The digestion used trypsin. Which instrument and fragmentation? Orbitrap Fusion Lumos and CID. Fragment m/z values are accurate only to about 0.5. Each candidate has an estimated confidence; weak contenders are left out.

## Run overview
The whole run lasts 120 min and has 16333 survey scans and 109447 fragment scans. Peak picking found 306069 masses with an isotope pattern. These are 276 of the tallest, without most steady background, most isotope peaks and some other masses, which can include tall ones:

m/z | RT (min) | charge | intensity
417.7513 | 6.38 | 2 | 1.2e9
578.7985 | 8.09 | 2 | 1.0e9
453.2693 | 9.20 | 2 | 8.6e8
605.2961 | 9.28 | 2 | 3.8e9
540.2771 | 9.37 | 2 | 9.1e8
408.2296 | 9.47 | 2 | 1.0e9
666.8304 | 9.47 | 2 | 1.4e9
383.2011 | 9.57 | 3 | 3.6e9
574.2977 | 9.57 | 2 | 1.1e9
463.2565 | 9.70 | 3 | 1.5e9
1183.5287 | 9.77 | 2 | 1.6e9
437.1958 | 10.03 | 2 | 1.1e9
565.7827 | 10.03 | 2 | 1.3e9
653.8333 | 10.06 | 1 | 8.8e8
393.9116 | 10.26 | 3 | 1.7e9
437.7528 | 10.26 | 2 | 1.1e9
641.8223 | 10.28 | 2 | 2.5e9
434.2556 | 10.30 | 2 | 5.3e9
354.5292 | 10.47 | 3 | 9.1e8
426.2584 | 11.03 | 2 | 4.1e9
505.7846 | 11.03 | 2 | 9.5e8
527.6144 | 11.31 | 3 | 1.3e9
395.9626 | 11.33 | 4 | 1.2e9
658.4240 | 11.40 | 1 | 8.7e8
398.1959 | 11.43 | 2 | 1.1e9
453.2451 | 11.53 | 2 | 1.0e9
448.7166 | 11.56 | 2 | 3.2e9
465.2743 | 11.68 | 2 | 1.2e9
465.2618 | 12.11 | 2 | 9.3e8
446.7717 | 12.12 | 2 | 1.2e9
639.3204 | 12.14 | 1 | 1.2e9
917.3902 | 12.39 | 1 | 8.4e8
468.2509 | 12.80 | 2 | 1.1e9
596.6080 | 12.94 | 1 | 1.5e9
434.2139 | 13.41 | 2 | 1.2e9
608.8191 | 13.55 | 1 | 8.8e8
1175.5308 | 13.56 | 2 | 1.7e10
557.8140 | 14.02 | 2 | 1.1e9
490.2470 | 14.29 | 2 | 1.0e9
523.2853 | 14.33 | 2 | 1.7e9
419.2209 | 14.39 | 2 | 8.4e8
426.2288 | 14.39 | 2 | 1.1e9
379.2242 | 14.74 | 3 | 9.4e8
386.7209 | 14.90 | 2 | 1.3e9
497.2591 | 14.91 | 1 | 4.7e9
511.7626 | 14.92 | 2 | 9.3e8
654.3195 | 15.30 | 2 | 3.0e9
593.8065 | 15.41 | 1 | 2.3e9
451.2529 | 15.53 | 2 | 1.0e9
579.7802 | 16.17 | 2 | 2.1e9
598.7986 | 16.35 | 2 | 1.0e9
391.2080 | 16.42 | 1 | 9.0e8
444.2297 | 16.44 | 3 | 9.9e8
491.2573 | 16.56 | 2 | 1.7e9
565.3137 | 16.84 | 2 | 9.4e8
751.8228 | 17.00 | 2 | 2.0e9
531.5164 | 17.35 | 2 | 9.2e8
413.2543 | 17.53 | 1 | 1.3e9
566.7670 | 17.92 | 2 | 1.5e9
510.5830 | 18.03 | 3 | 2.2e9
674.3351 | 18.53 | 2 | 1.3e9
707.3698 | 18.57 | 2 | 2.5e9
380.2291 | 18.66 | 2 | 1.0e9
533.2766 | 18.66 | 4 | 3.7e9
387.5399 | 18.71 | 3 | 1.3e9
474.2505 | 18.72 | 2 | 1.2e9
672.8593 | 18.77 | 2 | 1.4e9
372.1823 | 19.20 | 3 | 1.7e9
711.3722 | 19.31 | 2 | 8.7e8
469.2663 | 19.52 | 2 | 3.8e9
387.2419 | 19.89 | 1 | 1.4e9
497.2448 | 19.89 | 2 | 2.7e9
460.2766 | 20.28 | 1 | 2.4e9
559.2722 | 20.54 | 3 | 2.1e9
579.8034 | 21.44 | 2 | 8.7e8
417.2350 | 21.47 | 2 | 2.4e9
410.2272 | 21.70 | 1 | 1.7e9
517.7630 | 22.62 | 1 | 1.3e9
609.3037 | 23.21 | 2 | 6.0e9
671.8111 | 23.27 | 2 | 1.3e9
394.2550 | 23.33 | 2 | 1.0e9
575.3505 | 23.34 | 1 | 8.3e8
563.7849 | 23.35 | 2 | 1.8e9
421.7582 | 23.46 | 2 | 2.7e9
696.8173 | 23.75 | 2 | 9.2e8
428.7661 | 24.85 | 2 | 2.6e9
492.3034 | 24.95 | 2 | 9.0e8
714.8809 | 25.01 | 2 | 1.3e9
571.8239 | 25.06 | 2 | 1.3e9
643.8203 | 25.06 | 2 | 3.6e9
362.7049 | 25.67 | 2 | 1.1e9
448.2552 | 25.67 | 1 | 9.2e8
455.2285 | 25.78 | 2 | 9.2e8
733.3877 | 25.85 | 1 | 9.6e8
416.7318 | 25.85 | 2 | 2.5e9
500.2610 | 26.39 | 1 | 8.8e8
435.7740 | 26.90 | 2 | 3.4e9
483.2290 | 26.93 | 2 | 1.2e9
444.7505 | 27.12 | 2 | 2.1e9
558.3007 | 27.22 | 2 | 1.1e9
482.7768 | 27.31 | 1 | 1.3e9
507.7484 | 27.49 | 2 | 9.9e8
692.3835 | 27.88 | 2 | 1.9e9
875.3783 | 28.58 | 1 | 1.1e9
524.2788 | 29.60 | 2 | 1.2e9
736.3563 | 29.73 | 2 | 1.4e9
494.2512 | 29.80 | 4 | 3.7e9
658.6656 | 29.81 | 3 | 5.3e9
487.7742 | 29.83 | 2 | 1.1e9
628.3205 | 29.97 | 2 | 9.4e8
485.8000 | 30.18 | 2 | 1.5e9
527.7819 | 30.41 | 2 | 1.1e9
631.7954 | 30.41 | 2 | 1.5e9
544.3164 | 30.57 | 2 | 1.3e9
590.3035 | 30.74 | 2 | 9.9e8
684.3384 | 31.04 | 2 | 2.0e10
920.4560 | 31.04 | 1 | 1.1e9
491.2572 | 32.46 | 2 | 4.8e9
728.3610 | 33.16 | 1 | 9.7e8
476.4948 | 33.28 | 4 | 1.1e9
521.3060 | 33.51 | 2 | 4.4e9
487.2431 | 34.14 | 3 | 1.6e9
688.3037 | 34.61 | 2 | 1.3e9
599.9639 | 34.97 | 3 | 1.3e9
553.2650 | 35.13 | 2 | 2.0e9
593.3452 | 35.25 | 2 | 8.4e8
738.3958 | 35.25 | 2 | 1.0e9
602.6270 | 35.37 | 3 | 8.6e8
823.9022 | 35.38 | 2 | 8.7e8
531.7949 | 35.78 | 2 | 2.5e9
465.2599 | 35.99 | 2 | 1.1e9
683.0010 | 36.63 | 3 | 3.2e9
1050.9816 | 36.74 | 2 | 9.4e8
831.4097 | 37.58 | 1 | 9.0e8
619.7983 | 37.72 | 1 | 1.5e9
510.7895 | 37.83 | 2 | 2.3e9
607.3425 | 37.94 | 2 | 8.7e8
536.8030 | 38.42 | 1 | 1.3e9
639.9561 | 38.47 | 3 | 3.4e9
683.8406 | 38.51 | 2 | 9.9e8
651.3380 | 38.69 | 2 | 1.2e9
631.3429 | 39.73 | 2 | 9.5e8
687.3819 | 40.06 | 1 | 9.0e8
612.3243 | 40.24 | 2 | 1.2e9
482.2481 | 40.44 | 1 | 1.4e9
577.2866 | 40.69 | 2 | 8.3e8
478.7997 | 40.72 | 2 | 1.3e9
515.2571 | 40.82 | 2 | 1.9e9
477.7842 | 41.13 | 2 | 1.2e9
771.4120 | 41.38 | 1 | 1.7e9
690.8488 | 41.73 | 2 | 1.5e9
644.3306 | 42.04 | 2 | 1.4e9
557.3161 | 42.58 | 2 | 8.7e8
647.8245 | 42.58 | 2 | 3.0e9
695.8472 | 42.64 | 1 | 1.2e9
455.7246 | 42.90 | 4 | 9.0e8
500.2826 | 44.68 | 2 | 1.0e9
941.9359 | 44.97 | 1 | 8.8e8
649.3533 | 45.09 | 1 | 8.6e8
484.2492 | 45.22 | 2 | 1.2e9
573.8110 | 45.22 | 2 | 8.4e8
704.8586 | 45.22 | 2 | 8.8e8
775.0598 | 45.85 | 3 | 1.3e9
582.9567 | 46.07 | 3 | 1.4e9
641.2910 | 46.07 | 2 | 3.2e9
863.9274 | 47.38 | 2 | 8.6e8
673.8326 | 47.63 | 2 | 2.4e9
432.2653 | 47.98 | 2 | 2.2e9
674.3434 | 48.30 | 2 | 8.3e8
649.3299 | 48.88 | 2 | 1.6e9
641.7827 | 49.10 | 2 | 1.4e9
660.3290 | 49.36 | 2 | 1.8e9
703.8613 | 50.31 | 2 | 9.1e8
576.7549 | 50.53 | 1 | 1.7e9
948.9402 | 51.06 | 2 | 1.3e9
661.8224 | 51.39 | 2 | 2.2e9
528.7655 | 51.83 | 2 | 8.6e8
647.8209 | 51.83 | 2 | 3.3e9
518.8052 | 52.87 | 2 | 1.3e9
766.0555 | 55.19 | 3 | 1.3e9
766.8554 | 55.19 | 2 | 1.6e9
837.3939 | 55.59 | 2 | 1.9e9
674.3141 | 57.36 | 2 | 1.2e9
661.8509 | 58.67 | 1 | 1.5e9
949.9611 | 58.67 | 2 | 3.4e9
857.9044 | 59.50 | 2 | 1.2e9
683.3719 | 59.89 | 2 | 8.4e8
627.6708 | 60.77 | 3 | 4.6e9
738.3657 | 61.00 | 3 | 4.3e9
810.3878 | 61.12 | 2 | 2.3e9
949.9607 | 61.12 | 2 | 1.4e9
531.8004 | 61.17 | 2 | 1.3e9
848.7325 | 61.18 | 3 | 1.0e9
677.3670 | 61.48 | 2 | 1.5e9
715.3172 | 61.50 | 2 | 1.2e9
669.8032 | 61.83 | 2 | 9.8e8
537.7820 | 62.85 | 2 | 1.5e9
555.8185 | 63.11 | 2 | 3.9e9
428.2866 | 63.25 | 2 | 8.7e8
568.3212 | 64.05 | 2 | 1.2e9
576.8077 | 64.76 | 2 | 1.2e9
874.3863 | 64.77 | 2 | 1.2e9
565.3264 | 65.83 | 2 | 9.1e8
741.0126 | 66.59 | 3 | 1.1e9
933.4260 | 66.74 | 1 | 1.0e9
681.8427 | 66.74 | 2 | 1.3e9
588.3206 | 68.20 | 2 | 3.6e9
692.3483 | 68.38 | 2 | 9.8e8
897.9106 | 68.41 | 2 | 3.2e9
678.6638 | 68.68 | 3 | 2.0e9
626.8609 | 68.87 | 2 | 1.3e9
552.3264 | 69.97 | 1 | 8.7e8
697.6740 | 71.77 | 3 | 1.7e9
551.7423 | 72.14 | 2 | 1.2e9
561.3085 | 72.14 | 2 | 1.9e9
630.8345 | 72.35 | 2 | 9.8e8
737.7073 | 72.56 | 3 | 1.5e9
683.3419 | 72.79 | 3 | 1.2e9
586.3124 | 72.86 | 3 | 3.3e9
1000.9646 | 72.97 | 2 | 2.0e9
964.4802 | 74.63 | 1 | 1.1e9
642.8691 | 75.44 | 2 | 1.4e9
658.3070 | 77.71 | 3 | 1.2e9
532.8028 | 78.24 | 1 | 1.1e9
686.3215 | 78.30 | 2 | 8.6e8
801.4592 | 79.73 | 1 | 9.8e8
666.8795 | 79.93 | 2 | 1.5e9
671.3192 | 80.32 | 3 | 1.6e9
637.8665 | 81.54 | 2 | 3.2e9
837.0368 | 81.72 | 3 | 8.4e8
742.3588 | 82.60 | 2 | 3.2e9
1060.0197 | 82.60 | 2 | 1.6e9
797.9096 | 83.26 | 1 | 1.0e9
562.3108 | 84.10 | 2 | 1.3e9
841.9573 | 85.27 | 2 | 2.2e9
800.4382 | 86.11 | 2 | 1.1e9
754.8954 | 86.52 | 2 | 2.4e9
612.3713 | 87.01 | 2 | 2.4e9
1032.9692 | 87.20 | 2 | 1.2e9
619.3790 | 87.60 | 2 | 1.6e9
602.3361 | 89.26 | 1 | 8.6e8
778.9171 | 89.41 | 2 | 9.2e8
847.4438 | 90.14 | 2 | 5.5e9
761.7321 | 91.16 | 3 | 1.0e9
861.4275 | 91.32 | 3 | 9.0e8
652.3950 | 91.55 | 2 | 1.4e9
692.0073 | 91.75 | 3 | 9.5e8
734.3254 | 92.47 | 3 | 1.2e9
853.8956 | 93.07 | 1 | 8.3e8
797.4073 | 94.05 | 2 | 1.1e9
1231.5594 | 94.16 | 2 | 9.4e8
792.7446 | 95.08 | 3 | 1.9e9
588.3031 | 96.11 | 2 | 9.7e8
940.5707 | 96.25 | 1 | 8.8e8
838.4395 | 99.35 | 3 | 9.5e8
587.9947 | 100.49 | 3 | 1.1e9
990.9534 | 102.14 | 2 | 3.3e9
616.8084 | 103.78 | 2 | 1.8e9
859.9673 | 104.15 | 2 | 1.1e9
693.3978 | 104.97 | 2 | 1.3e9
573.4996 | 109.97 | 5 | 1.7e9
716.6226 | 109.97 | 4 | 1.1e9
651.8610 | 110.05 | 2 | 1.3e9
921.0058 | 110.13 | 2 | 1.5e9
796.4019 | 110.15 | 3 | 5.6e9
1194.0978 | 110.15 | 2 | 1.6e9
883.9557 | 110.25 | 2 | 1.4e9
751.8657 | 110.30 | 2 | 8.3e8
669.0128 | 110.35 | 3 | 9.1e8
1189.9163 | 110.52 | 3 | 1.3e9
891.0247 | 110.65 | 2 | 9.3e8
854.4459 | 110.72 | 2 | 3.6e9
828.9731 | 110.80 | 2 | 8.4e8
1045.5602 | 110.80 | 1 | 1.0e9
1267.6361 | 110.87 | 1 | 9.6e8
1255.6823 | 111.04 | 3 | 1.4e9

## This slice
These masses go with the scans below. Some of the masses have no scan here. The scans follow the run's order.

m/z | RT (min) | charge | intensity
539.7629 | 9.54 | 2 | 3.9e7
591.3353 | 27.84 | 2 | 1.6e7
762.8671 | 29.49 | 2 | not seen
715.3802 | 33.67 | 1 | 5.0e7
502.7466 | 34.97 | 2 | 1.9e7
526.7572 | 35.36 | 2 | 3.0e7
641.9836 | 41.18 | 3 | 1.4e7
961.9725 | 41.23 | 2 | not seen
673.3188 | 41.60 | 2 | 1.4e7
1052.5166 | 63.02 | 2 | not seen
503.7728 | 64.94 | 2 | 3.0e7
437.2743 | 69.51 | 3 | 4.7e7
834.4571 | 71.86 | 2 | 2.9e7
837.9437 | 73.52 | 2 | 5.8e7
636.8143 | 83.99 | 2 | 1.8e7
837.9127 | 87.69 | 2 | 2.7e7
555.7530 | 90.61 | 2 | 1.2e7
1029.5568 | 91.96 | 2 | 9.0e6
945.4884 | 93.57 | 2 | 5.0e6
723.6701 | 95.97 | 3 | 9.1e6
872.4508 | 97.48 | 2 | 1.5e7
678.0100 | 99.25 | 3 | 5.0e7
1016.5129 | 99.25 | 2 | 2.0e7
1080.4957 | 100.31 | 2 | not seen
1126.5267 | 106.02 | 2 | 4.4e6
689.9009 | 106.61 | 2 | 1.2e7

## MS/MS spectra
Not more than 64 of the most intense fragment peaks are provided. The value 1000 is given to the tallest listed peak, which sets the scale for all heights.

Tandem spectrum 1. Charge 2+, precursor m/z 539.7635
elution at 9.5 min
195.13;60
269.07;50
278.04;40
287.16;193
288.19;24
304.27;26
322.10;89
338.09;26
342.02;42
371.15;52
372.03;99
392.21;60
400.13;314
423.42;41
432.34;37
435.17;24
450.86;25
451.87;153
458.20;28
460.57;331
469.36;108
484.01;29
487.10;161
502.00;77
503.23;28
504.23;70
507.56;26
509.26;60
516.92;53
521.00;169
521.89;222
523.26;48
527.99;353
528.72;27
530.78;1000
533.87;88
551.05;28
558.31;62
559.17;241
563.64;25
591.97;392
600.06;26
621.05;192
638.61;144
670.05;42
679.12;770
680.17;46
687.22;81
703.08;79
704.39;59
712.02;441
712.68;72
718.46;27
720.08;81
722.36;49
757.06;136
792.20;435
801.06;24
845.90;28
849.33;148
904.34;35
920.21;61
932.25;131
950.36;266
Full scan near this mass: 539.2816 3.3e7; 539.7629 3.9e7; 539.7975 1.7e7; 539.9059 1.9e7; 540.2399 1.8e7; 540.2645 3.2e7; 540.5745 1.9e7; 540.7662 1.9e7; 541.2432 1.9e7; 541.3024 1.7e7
Peak assignments:
y2	278.04
y4	521.00
y5	591.97
y6	679.12
y7	792.20
y8	920.21
y8^2	460.57
b4	400.13
b5	487.10
b7	687.22
b9	932.25
b3-H2O	269.07
a4	372.03
parent-H2O^2	530.78
y6 iso1	680.17
Leading candidate: ASQLSAENMK, near certain

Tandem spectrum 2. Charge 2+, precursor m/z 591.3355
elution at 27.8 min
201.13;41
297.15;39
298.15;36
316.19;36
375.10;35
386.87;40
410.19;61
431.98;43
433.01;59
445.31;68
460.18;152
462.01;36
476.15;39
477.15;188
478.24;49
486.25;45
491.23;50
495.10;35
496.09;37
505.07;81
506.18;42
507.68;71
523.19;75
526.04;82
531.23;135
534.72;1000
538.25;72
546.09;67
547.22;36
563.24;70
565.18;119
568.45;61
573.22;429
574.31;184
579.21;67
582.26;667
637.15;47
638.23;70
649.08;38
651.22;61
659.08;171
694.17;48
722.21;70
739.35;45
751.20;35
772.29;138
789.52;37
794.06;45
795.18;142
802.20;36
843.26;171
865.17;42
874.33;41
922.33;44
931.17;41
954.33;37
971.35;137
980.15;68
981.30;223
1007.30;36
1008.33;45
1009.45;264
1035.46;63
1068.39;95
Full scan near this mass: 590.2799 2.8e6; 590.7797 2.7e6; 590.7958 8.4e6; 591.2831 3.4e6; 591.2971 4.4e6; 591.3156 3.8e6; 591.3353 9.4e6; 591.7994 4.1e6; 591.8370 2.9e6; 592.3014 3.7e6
Peak assignments:
y4	460.18
y5	531.23
y6	659.08
y7	772.29
y8	843.26
y9	971.35
y10	1068.39
y10^2	534.72
b4	410.19
b5	523.19
b6	651.22
b7	722.21
b10	1007.30
y9-NH3	954.33
y9-H2O^2	477.15
b5-H2O	505.07
parent-H2O^2	582.26
Leading candidate: IPQALQAGVER, near certain

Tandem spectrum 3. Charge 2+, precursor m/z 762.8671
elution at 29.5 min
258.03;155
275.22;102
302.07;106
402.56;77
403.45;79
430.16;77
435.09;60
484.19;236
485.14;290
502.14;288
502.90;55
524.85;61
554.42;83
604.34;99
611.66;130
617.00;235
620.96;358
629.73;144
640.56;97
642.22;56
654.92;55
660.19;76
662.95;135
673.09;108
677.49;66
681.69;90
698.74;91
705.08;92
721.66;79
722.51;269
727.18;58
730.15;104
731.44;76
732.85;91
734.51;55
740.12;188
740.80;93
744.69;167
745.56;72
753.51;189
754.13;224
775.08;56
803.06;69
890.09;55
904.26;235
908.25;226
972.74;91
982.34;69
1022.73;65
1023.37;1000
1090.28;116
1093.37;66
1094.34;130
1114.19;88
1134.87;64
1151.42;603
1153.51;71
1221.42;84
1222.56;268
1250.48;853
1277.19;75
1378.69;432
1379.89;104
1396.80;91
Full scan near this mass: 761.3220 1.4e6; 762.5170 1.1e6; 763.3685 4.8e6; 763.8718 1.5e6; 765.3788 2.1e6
Peak assignments:
y2	275.22
y4	502.14
y5	617.00
y6	803.06
y7	904.26
y9	1090.28
y10	1221.42
b3	435.09
b5	620.96
b7	908.25
b8	1023.37
b9	1151.42
b10	1250.48
b11	1378.69
y2-NH3	258.03
y4-H2O	484.19
y4-NH3	485.14
b6-NH3	705.08
b7-H2O	890.09
b11 iso1	1379.89
Leading candidate: RFMGETWDQVQK, near certain

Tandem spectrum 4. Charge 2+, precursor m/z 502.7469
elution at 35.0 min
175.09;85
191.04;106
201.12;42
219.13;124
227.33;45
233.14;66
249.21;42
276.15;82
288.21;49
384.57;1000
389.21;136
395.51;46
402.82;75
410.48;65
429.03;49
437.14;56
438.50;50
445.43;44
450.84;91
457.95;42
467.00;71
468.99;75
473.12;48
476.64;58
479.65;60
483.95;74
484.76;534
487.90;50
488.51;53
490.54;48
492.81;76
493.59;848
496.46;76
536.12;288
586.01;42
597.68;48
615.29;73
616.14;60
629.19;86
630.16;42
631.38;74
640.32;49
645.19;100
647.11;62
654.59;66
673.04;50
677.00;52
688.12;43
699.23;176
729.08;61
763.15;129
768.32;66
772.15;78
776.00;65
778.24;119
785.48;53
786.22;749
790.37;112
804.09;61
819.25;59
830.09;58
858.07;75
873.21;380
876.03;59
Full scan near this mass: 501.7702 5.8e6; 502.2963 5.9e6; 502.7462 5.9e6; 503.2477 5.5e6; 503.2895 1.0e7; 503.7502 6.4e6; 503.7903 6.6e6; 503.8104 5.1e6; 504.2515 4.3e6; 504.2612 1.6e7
Peak assignments:
y1	175.09
y2	276.15
y3	389.21
y4	536.12
y5	699.23
y6	786.22
y7	873.21
b2	219.13
b4	468.99
b6	729.08
b7	830.09
y6-H2O	768.32
y6-H2O^2	384.57
b4-H2O	450.84
a2	191.04
parent-H2O^2	493.59
Leading candidate: MSSYFLTR, near certain

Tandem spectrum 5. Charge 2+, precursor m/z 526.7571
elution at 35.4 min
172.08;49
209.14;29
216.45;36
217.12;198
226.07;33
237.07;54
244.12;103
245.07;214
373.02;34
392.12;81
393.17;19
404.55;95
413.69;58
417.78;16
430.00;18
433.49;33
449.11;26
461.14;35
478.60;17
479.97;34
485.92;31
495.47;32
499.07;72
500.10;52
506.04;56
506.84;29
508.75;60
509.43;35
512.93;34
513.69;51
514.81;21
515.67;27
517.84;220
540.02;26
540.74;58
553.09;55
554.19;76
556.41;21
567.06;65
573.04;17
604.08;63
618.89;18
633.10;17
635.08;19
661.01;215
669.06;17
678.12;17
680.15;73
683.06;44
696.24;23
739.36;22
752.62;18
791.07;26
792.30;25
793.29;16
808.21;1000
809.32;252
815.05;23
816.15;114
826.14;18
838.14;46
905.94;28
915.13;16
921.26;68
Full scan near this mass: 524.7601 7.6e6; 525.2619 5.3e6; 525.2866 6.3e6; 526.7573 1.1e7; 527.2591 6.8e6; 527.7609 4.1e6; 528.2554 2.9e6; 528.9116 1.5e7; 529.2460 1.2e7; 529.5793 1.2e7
Peak assignments:
y6	604.08
y7	661.01
y8	808.21
y8^2	404.55
y9	921.26
y9^2	461.14
b2	245.07
b3	392.12
b4	449.11
b5	506.04
b6	635.08
a2	217.12
parent-H2O^2	517.84
b3 iso1	393.17
y8 iso1	809.32
Leading candidate: MLFGGEDGVK, near certain

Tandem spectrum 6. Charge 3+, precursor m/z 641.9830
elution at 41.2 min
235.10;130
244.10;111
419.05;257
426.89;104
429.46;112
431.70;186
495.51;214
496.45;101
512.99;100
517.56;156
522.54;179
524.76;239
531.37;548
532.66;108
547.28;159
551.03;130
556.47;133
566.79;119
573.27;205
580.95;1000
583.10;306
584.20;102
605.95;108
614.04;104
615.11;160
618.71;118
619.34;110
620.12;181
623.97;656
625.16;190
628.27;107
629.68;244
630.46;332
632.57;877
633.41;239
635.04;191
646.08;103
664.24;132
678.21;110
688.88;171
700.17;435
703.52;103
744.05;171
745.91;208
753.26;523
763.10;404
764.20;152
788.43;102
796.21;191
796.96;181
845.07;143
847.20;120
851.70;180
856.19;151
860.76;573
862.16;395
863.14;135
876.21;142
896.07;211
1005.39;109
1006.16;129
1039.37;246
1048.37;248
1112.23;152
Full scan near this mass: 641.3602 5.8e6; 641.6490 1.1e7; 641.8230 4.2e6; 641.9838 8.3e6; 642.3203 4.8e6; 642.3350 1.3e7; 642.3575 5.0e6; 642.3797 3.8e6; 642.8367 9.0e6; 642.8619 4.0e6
Peak assignments:
y4	419.05
y5	547.28
y7	763.10
y8	862.16
y8^2	431.70
y9	1048.37
y9^2	524.76
b2	244.10
b5	614.04
b8^2	531.37
b9^2	580.95
b11^2	688.88
b12^2	753.26
b13^2	796.21
b14^2	860.76
y7 iso1	764.20
y8 iso1	863.14
Leading candidate: SRQEINFWVESQSQGK isolated at M+1, near certain

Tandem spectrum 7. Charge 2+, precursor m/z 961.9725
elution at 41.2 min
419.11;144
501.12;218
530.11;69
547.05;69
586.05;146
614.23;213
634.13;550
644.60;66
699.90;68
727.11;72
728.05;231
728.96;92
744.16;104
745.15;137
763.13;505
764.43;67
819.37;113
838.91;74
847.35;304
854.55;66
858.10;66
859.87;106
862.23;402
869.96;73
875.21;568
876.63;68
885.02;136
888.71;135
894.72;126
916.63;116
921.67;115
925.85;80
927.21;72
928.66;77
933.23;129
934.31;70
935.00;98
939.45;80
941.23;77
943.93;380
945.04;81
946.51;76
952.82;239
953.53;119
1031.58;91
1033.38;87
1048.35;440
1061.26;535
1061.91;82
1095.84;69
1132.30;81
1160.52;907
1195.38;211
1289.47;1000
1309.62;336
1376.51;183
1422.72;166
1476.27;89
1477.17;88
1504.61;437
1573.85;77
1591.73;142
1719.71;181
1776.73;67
Peak assignments:
y4	419.11
y5	547.05
y6	634.13
y7	763.13
y8	862.23
y9	1048.35
y10	1195.38
y11	1309.62
y12	1422.72
b4	501.12
b5	614.23
b7	875.21
b8	1061.26
b9	1160.52
b10	1289.47
b11	1376.51
b12	1504.61
b13	1591.73
b14	1719.71
b15	1776.73
b15^2	888.71
y5-NH3	530.11
y7-H2O	745.15
a7	847.35
a8	1033.38
parent-H2O^2	952.82
Leading candidate: SRQEINFWVESQSQGK, near certain

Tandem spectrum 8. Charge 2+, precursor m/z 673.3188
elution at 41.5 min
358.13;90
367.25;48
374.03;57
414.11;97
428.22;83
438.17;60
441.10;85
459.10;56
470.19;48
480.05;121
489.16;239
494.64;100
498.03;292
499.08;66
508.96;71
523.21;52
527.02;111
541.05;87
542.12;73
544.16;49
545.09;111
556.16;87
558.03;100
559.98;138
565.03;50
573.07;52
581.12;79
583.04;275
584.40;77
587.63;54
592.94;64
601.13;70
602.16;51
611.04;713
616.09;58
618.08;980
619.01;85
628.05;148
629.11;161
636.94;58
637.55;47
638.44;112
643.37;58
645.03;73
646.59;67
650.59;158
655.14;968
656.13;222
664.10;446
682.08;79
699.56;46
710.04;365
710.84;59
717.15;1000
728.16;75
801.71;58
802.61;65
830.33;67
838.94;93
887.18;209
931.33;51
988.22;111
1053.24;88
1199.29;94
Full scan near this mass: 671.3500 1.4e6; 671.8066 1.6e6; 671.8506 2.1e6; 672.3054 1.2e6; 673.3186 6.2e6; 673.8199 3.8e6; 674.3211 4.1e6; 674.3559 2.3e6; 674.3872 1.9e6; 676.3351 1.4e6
Peak assignments:
y3	374.03
y4	489.16
y5	618.08
y6	717.15
y7	830.33
y8	887.18
y9	988.22
y9^2	494.64
b3	459.10
b5	629.11
b6	728.16
b10	1199.29
b4-H2O	498.03
b5-H2O	611.04
b6-H2O	710.04
b9-H2O	1053.24
parent-H2O^2	664.10
b4-H2O iso1	499.08
y5 iso1	619.01
b6-H2O iso1	710.84
Leading candidate: EC(nem)TGLVEDVQK, near certain

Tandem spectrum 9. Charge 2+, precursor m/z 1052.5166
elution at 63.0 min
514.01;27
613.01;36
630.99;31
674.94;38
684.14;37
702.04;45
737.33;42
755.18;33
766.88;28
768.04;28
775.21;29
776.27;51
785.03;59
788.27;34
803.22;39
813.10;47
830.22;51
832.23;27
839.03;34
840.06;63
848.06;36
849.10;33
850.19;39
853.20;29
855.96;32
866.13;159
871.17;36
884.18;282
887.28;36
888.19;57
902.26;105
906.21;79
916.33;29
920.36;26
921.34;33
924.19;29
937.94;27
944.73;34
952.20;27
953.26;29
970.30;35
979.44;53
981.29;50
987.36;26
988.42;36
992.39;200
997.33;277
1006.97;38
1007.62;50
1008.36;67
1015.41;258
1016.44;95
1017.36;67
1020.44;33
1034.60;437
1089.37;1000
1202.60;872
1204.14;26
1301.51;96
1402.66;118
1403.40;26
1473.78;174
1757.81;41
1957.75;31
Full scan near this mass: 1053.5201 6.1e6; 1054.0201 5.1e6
Peak assignments: nothing assigned
Leading candidate: unassigned

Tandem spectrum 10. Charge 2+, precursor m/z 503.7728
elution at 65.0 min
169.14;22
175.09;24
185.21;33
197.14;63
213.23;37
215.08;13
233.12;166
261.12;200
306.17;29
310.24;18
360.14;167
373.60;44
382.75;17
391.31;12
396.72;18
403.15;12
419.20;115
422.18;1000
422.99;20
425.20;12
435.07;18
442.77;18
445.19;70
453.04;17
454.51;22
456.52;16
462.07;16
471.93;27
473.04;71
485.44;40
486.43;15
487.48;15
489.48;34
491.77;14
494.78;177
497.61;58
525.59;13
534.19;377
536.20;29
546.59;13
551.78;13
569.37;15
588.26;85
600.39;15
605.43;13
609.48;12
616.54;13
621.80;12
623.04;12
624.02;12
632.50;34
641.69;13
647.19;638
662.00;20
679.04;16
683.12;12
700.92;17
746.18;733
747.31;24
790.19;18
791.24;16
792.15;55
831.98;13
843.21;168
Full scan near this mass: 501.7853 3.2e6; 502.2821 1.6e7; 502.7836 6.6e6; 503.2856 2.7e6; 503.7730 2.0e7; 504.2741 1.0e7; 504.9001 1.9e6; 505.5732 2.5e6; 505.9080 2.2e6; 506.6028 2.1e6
Peak assignments:
y1	175.09
y2	306.17
y3	419.20
y4	534.19
y5	647.19
y6	746.18
y6^2	373.60
y7	843.21
y7^2	422.18
b2	261.12
b3	360.14
b4	473.04
b5	588.26
a2	233.12
a4	445.19
parent-H2O^2	494.78
y6 iso1	747.31
Leading candidate: YPVIDIMR, near certain

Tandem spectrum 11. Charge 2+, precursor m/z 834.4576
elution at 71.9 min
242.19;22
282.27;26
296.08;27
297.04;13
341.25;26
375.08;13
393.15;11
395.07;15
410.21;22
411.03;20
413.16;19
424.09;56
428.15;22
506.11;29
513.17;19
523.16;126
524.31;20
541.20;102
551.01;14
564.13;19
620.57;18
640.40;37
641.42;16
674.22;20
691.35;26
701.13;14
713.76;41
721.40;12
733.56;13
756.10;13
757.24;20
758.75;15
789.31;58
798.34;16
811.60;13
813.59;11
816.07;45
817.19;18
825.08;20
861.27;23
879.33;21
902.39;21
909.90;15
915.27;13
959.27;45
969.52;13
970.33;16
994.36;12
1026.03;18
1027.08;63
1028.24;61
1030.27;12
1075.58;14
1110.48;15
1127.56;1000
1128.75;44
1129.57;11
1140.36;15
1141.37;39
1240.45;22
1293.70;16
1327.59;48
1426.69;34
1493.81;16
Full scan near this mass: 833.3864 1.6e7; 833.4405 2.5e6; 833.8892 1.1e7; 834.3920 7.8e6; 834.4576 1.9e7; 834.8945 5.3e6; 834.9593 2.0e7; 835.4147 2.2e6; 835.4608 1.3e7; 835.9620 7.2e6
Peak assignments:
y7	789.31
y8	902.39
y9	959.27
y11	1127.56
y12	1240.45
y13	1327.59
y14	1426.69
y14^2	713.76
b2	242.19
b3	341.25
b4	428.15
b5	541.20
b9	879.33
b4-H2O	410.21
b5-H2O	523.16
b7-H2O	691.35
b9-H2O	861.27
y11 iso1	1128.75
Leading candidate: IQVSIPAGIDNGQSIR, near certain

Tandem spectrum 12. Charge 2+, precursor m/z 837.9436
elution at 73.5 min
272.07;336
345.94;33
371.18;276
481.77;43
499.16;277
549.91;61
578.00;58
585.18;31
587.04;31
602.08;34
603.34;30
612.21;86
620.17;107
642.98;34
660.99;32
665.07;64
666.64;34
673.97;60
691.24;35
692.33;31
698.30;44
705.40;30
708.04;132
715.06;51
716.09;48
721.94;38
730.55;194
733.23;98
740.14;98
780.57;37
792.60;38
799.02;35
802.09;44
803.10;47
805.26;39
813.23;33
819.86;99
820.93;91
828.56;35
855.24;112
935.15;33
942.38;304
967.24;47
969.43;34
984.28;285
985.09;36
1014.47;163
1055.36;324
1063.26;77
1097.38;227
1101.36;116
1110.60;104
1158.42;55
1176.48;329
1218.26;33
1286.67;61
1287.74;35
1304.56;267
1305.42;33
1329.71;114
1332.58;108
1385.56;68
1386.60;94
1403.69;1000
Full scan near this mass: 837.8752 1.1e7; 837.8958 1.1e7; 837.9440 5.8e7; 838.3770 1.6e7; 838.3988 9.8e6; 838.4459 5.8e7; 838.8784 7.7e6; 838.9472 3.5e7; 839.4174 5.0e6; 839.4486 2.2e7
Peak assignments:
y2	272.07
y3	371.18
y4	499.16
y5	612.21
y6	740.14
y7	855.24
y8	942.38
y9	1055.36
y11	1332.58
y11^2	666.64
b5	620.17
b6	733.23
b9	1063.26
b10	1176.48
b11	1304.56
b12	1403.69
b5-H2O	602.08
b10-H2O	1158.42
b11-H2O	1286.67
b12-H2O	1385.56
b12-NH3	1386.60
a6	705.40
b11-H2O iso1	1287.74
b11 iso1	1305.42
Leading candidate: TIQNYLSDQIQVPR, near certain

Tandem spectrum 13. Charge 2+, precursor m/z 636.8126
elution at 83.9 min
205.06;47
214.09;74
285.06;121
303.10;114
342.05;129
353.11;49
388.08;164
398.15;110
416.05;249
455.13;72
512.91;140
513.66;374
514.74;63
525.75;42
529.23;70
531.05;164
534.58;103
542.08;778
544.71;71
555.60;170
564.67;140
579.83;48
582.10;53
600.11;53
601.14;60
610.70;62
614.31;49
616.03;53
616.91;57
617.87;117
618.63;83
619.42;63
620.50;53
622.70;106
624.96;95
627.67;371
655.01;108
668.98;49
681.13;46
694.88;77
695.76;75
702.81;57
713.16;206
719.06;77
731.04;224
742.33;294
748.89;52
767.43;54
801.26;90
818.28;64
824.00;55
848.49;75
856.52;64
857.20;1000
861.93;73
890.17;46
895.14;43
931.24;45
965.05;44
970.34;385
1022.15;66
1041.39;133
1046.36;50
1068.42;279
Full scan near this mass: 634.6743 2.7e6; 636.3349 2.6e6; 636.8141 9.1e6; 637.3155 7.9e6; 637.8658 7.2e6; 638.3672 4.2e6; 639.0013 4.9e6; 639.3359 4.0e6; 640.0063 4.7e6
Peak assignments:
y1	205.06
y2	342.05
y3	455.13
y4	542.08
y5	655.01
y6	742.33
y7	857.20
y8	970.34
y9	1041.39
y10^2	564.67
b4	303.10
b5	416.05
b6	531.05
b7	617.87
b8	731.04
b9	818.28
b10	931.24
b11	1068.42
b11^2	534.58
y10-H2O^2	555.60
b3-H2O	214.09
b4-H2O	285.06
b5-H2O	398.15
b7-H2O	600.11
b8-H2O	713.16
a5	388.08
parent-H2O^2	627.67
Leading candidate: SGSAIDSISLHW, near certain

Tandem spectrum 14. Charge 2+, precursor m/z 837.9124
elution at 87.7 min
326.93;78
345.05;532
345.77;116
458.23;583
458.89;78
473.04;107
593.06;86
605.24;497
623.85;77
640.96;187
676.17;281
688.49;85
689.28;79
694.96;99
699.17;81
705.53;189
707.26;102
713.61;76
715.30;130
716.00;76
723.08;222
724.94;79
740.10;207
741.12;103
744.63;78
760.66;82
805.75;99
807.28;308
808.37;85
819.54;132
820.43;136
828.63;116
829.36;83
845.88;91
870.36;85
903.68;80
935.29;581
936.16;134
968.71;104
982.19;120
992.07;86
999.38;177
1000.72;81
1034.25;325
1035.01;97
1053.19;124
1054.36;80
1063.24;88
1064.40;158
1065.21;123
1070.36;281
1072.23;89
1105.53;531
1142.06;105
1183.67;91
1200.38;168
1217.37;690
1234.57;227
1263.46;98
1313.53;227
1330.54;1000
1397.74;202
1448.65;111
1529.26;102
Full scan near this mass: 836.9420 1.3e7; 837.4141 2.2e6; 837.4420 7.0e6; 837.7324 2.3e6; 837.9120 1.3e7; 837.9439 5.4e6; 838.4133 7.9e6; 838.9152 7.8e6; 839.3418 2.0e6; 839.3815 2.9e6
Peak assignments:
y3	345.05
y4	458.23
y5	605.24
y6	676.17
y7	807.28
y8	935.29
y9	1034.25
y10	1105.53
y11	1234.57
y12	1397.74
y12^2	699.17
b5	640.96
b6	740.10
b8	999.38
b9	1070.36
b10	1217.37
b11	1330.54
y3-H2O	326.93
b5-NH3	623.85
b6-NH3	723.08
b8-NH3	982.19
b9-NH3	1053.19
b10-NH3	1200.38
b11-NH3	1313.53
parent-H2O^2	828.63
b6 iso1	741.12
y7 iso1	808.37
y8 iso1	936.16
b9-NH3 iso1	1054.36
Leading candidate: YNYEAVQMAFLPTK, near certain

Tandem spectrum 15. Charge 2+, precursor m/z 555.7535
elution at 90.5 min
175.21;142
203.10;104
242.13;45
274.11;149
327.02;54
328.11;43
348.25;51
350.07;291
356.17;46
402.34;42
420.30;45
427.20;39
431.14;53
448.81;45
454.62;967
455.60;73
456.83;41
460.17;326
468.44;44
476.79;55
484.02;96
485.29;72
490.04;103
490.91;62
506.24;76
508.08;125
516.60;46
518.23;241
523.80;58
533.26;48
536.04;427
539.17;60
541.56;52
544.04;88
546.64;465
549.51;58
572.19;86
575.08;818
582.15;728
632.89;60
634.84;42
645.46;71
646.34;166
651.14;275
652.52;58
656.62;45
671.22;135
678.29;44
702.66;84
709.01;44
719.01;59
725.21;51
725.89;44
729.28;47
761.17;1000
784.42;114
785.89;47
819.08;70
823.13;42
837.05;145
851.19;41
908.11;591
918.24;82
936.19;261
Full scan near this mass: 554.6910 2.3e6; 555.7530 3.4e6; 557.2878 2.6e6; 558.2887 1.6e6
Peak assignments:
y2	274.11
y3	460.17
y4	575.08
y5	761.17
y6	908.11
y6^2	454.62
b2	203.10
b3	350.07
b4	536.04
b5	651.14
b6	837.05
b7	936.19
b4-H2O	518.23
b6-H2O	819.08
b7-H2O	918.24
a4	508.08
parent-H2O^2	546.64
Leading candidate: SDFWDWVR, near certain

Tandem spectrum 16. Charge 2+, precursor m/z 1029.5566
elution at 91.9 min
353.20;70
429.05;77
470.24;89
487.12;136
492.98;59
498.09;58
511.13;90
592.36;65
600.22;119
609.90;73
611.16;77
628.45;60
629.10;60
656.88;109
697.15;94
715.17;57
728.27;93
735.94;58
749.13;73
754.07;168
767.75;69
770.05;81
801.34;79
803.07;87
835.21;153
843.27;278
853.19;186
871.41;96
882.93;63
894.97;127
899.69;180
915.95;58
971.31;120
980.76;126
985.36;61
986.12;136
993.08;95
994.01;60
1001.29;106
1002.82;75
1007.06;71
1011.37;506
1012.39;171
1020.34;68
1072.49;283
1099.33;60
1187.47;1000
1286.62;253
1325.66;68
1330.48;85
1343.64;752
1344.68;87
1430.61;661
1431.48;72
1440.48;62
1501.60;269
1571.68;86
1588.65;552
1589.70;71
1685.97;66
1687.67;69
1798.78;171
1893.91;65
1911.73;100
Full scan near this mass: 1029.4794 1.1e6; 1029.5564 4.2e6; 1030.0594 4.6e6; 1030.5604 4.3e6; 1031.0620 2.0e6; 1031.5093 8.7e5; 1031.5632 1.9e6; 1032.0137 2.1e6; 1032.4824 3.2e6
Peak assignments:
y4	487.12
y5	600.22
y6	728.27
y7	843.27
y8	971.31
y9	1072.49
y10	1187.47
y11	1286.62
y12	1343.64
y13	1430.61
y14	1501.60
y15	1588.65
y16	1687.67
y17^2	894.97
b5	470.24
b8	715.17
b10	871.41
b14	1330.48
b16	1571.68
b18	1798.78
b19	1911.73
y12-H2O	1325.66
b4-H2O	353.20
b7-NH3	611.16
b8-H2O	697.15
b15-H2O	1440.48
b19-H2O	1893.91
parent-H2O^2	1020.34
y12 iso1	1344.68
y13 iso1	1431.48
y15 iso1	1589.70
Leading candidate: LGVTVSASGVDTQDQLNILK, near certain

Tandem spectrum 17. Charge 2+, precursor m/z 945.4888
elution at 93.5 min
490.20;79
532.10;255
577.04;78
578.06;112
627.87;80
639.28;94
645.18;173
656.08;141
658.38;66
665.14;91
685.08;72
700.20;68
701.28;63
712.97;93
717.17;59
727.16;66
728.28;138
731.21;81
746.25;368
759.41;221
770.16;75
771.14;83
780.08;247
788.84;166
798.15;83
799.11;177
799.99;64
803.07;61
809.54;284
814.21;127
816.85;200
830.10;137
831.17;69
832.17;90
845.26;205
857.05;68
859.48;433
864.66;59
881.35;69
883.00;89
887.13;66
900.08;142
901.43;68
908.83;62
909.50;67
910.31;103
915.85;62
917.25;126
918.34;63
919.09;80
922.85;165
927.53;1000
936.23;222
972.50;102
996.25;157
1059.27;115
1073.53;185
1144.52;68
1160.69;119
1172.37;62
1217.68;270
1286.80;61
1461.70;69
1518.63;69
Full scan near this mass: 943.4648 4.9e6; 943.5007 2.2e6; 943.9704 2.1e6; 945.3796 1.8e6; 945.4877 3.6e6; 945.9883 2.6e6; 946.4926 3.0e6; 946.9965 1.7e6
Peak assignments:
y5	532.10
y7	746.25
y8	859.48
y9	972.50
y10	1073.53
y11	1160.69
y12	1217.68
y14	1461.70
y15	1518.63
y16^2	816.85
y17^2	881.35
b11	1144.52
y7-H2O	728.28
b6-NH3	656.08
b8-H2O	799.11
b9-NH3	901.43
y6 or a6	645.18
parent-H2O^2	936.23
b8-H2O iso1	799.99
Leading candidate: QENGPFGSTILTLSNGVR, near certain

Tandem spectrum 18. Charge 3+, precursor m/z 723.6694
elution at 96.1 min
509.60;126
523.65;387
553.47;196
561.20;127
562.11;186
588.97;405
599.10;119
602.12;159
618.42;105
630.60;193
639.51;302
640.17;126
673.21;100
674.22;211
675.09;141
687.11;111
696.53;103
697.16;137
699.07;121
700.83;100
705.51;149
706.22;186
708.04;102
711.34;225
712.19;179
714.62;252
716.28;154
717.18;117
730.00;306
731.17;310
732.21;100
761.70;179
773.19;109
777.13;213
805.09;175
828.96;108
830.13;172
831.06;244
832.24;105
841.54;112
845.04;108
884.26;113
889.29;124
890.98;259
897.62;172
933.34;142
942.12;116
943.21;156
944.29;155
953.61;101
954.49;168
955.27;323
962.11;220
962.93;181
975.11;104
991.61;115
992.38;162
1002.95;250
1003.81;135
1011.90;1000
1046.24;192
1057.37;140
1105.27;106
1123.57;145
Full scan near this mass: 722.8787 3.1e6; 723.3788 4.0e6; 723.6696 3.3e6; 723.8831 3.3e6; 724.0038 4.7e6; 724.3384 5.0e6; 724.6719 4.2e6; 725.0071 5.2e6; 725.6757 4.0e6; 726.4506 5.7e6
Peak assignments:
y4	561.20
y6	777.13
y8	992.38
y9^2	562.11
b7	933.34
b8	1046.24
b8^2	523.65
b9^2	588.97
b10^2	639.51
b11^2	696.53
b14^2	897.62
b16^2	1011.90
Leading candidate: YHN(deam)FQELLMTNDTWEVK, likely or YHNFQ(deam)ELLMTNDTWEVK, long shot
Too few site-determining ions to place the modification firmly.

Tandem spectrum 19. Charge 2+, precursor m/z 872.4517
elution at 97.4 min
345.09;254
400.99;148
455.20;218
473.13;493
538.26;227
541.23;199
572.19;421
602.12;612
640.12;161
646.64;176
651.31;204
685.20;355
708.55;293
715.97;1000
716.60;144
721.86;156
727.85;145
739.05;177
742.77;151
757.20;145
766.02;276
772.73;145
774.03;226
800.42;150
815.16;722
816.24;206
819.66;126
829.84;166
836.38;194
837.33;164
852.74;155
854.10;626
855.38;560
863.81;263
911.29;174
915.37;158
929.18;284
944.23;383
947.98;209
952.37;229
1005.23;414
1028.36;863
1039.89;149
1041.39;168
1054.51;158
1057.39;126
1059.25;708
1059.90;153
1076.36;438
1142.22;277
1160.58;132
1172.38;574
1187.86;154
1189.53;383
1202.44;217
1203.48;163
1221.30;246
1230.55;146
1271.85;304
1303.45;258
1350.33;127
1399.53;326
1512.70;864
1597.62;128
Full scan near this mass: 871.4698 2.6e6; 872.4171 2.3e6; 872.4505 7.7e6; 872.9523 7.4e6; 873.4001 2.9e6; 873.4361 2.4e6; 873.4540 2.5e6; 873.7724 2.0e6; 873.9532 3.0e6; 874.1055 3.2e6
Peak assignments:
y3	345.09
y4	473.13
y5	602.12
y6	715.97
y7	815.16
y8	944.23
y9	1059.25
y10	1172.38
y11	1303.45
b5	572.19
b6	685.20
b7	800.42
b8	929.18
b9	1028.36
b10	1142.22
b12	1399.53
b13	1512.70
y4-H2O	455.20
y9-H2O	1041.39
b8-H2O	911.29
y7 iso1	816.24
Leading candidate: IVDLMLDEVNEQIGR, near certain

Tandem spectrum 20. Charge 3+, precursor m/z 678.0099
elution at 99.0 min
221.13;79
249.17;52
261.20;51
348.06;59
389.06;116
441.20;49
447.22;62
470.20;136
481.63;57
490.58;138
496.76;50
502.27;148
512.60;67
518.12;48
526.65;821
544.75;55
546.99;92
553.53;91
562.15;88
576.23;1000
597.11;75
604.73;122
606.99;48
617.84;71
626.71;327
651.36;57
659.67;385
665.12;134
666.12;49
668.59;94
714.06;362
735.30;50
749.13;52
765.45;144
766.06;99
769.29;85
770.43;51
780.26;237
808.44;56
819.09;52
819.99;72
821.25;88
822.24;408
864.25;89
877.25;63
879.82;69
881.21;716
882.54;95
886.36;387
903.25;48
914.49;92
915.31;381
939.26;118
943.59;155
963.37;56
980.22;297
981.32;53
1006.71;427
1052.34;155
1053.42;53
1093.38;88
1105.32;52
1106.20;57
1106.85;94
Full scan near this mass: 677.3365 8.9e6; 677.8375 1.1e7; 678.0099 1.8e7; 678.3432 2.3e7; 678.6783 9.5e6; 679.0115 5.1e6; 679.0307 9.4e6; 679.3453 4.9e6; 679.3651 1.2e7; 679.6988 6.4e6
Peak assignments:
y3	389.06
y4	502.27
y5	665.12
y6	780.26
y7	881.21
y7^2	441.20
y8	980.22
y8^2	490.58
y9	1093.38
y9^2	546.99
y11^2	659.67
b5	714.06
b7	939.26
b7^2	470.20
b8	1052.34
b8^2	526.65
b9^2	576.23
b10^2	626.71
b12^2	766.06
b13^2	822.24
b14^2	886.36
b15^2	943.59
y7-NH3	864.25
y13-H2O^2	821.25
y5 iso1	666.12
y8 iso1	981.32
b8 iso1	1053.42
Leading candidate: TRDC(nem)IPQIVTDYLQNK, near certain

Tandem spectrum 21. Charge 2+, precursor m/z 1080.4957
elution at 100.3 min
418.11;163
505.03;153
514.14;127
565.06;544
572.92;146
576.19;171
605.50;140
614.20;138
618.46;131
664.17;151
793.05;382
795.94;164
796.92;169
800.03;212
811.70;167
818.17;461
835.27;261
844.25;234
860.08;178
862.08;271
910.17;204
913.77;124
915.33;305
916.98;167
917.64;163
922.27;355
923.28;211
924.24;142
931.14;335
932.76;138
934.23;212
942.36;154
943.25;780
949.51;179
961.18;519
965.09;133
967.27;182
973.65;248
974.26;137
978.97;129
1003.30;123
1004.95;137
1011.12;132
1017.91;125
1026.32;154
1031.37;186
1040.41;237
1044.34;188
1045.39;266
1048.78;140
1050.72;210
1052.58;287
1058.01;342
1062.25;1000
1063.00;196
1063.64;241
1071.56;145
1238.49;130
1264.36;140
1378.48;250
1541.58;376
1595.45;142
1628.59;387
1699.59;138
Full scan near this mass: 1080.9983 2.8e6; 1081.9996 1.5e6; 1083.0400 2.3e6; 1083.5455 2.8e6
Peak assignments:
y3	418.11
y4	565.06
y5	664.17
y7	922.27
y10	1264.36
y11	1378.48
y12	1541.58
y13	1628.59
y14	1699.59
b11	1238.49
b14	1595.45
b5-H2O	514.14
parent-H2O^2	1071.56
y7 iso1	923.28
Leading candidate: LAEFASYNDNLEEVFENR, near certain

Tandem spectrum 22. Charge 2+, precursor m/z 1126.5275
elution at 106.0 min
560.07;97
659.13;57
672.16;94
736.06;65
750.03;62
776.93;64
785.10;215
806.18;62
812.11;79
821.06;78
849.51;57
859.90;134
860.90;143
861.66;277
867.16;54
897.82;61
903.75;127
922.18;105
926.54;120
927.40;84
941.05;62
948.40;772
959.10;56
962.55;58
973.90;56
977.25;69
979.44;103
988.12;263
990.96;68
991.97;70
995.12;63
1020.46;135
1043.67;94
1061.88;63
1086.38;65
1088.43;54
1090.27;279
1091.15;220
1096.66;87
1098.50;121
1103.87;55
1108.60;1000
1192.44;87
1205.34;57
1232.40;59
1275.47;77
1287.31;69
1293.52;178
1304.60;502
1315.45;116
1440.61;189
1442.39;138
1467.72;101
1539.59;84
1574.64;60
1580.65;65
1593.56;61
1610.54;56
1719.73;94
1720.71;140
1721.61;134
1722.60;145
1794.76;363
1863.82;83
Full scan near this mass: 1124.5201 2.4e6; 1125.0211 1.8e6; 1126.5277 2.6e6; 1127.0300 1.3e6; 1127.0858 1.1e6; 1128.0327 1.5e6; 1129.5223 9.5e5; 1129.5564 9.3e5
Peak assignments:
y5	560.07
y6	659.13
y7	806.18
y9	1020.46
y11	1192.44
y12	1293.52
y13	1440.61
y14	1539.59
y15	1610.54
y16^2	849.51
y17	1794.76
y17^2	897.82
y18^2	962.55
b13	1232.40
y12-H2O	1275.47
b14-H2O	1315.45
Leading candidate: PGSSEPSAVFTGDTLFVAGC(nem)GK, near certain

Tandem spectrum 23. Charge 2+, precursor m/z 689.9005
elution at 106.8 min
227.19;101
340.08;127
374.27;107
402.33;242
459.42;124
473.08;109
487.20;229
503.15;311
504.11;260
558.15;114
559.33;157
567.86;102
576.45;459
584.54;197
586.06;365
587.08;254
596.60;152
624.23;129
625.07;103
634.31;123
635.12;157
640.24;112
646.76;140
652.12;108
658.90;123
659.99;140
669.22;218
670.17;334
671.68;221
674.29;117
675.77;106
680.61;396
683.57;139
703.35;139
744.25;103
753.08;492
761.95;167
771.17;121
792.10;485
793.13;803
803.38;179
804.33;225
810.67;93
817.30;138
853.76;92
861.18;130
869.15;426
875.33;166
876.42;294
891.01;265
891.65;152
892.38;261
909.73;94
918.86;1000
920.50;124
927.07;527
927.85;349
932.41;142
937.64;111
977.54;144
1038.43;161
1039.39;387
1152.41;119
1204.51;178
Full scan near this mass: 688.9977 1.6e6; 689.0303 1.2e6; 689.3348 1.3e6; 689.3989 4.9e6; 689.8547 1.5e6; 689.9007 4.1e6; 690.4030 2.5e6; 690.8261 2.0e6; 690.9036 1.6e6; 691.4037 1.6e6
Peak assignments:
y4	503.15
y5	634.31
y7	792.10
y9	1038.43
y10^2	576.45
b2	227.19
b3	340.08
b4	487.20
b5	586.06
b7	744.25
b8	875.33
b6-H2O	669.22
a5	558.15
parent-H2O^2	680.61
Leading candidate: LLLFVTGMTNIR isolated at M+1, near certain

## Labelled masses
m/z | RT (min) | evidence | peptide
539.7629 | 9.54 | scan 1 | ASQLSAENMK
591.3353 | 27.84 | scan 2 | IPQALQAGVER
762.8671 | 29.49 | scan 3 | RFMGETWDQVQK
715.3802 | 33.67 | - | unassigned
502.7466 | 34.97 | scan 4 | MSSYFLTR
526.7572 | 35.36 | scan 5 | MLFGGEDGVK
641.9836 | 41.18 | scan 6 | SRQEINFWVESQSQGK isolated at M+1
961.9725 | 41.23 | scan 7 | SRQEINFWVESQSQGK
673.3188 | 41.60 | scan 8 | EC(nem)TGLVEDVQK
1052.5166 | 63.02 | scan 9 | unassigned
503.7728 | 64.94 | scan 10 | YPVIDIMR
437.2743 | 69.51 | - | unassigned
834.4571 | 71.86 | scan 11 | IQVSIPAGIDNGQSIR
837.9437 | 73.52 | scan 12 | TIQNYLSDQIQVPR
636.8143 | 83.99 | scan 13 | SGSAIDSISLHW
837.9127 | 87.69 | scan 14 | YNYEAVQMAFLPTK
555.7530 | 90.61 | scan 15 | SDFWDWVR
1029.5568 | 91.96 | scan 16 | LGVTVSASGVDTQDQLNILK
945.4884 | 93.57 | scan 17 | QENGPFGSTILTLSNGVR
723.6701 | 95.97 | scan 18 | YHN(deam)FQELLMTNDTWEVK (site uncertain)
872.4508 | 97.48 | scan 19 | IVDLMLDEVNEQIGR
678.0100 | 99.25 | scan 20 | TRDC(nem)IPQIVTDYLQNK
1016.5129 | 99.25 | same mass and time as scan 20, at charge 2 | TRDC(nem)IPQIVTDYLQNK
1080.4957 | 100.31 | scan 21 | LAEFASYNDNLEEVFENR
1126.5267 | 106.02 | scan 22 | PGSSEPSAVFTGDTLFVAGC(nem)GK
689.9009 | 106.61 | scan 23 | LLLFVTGMTNIR isolated at M+1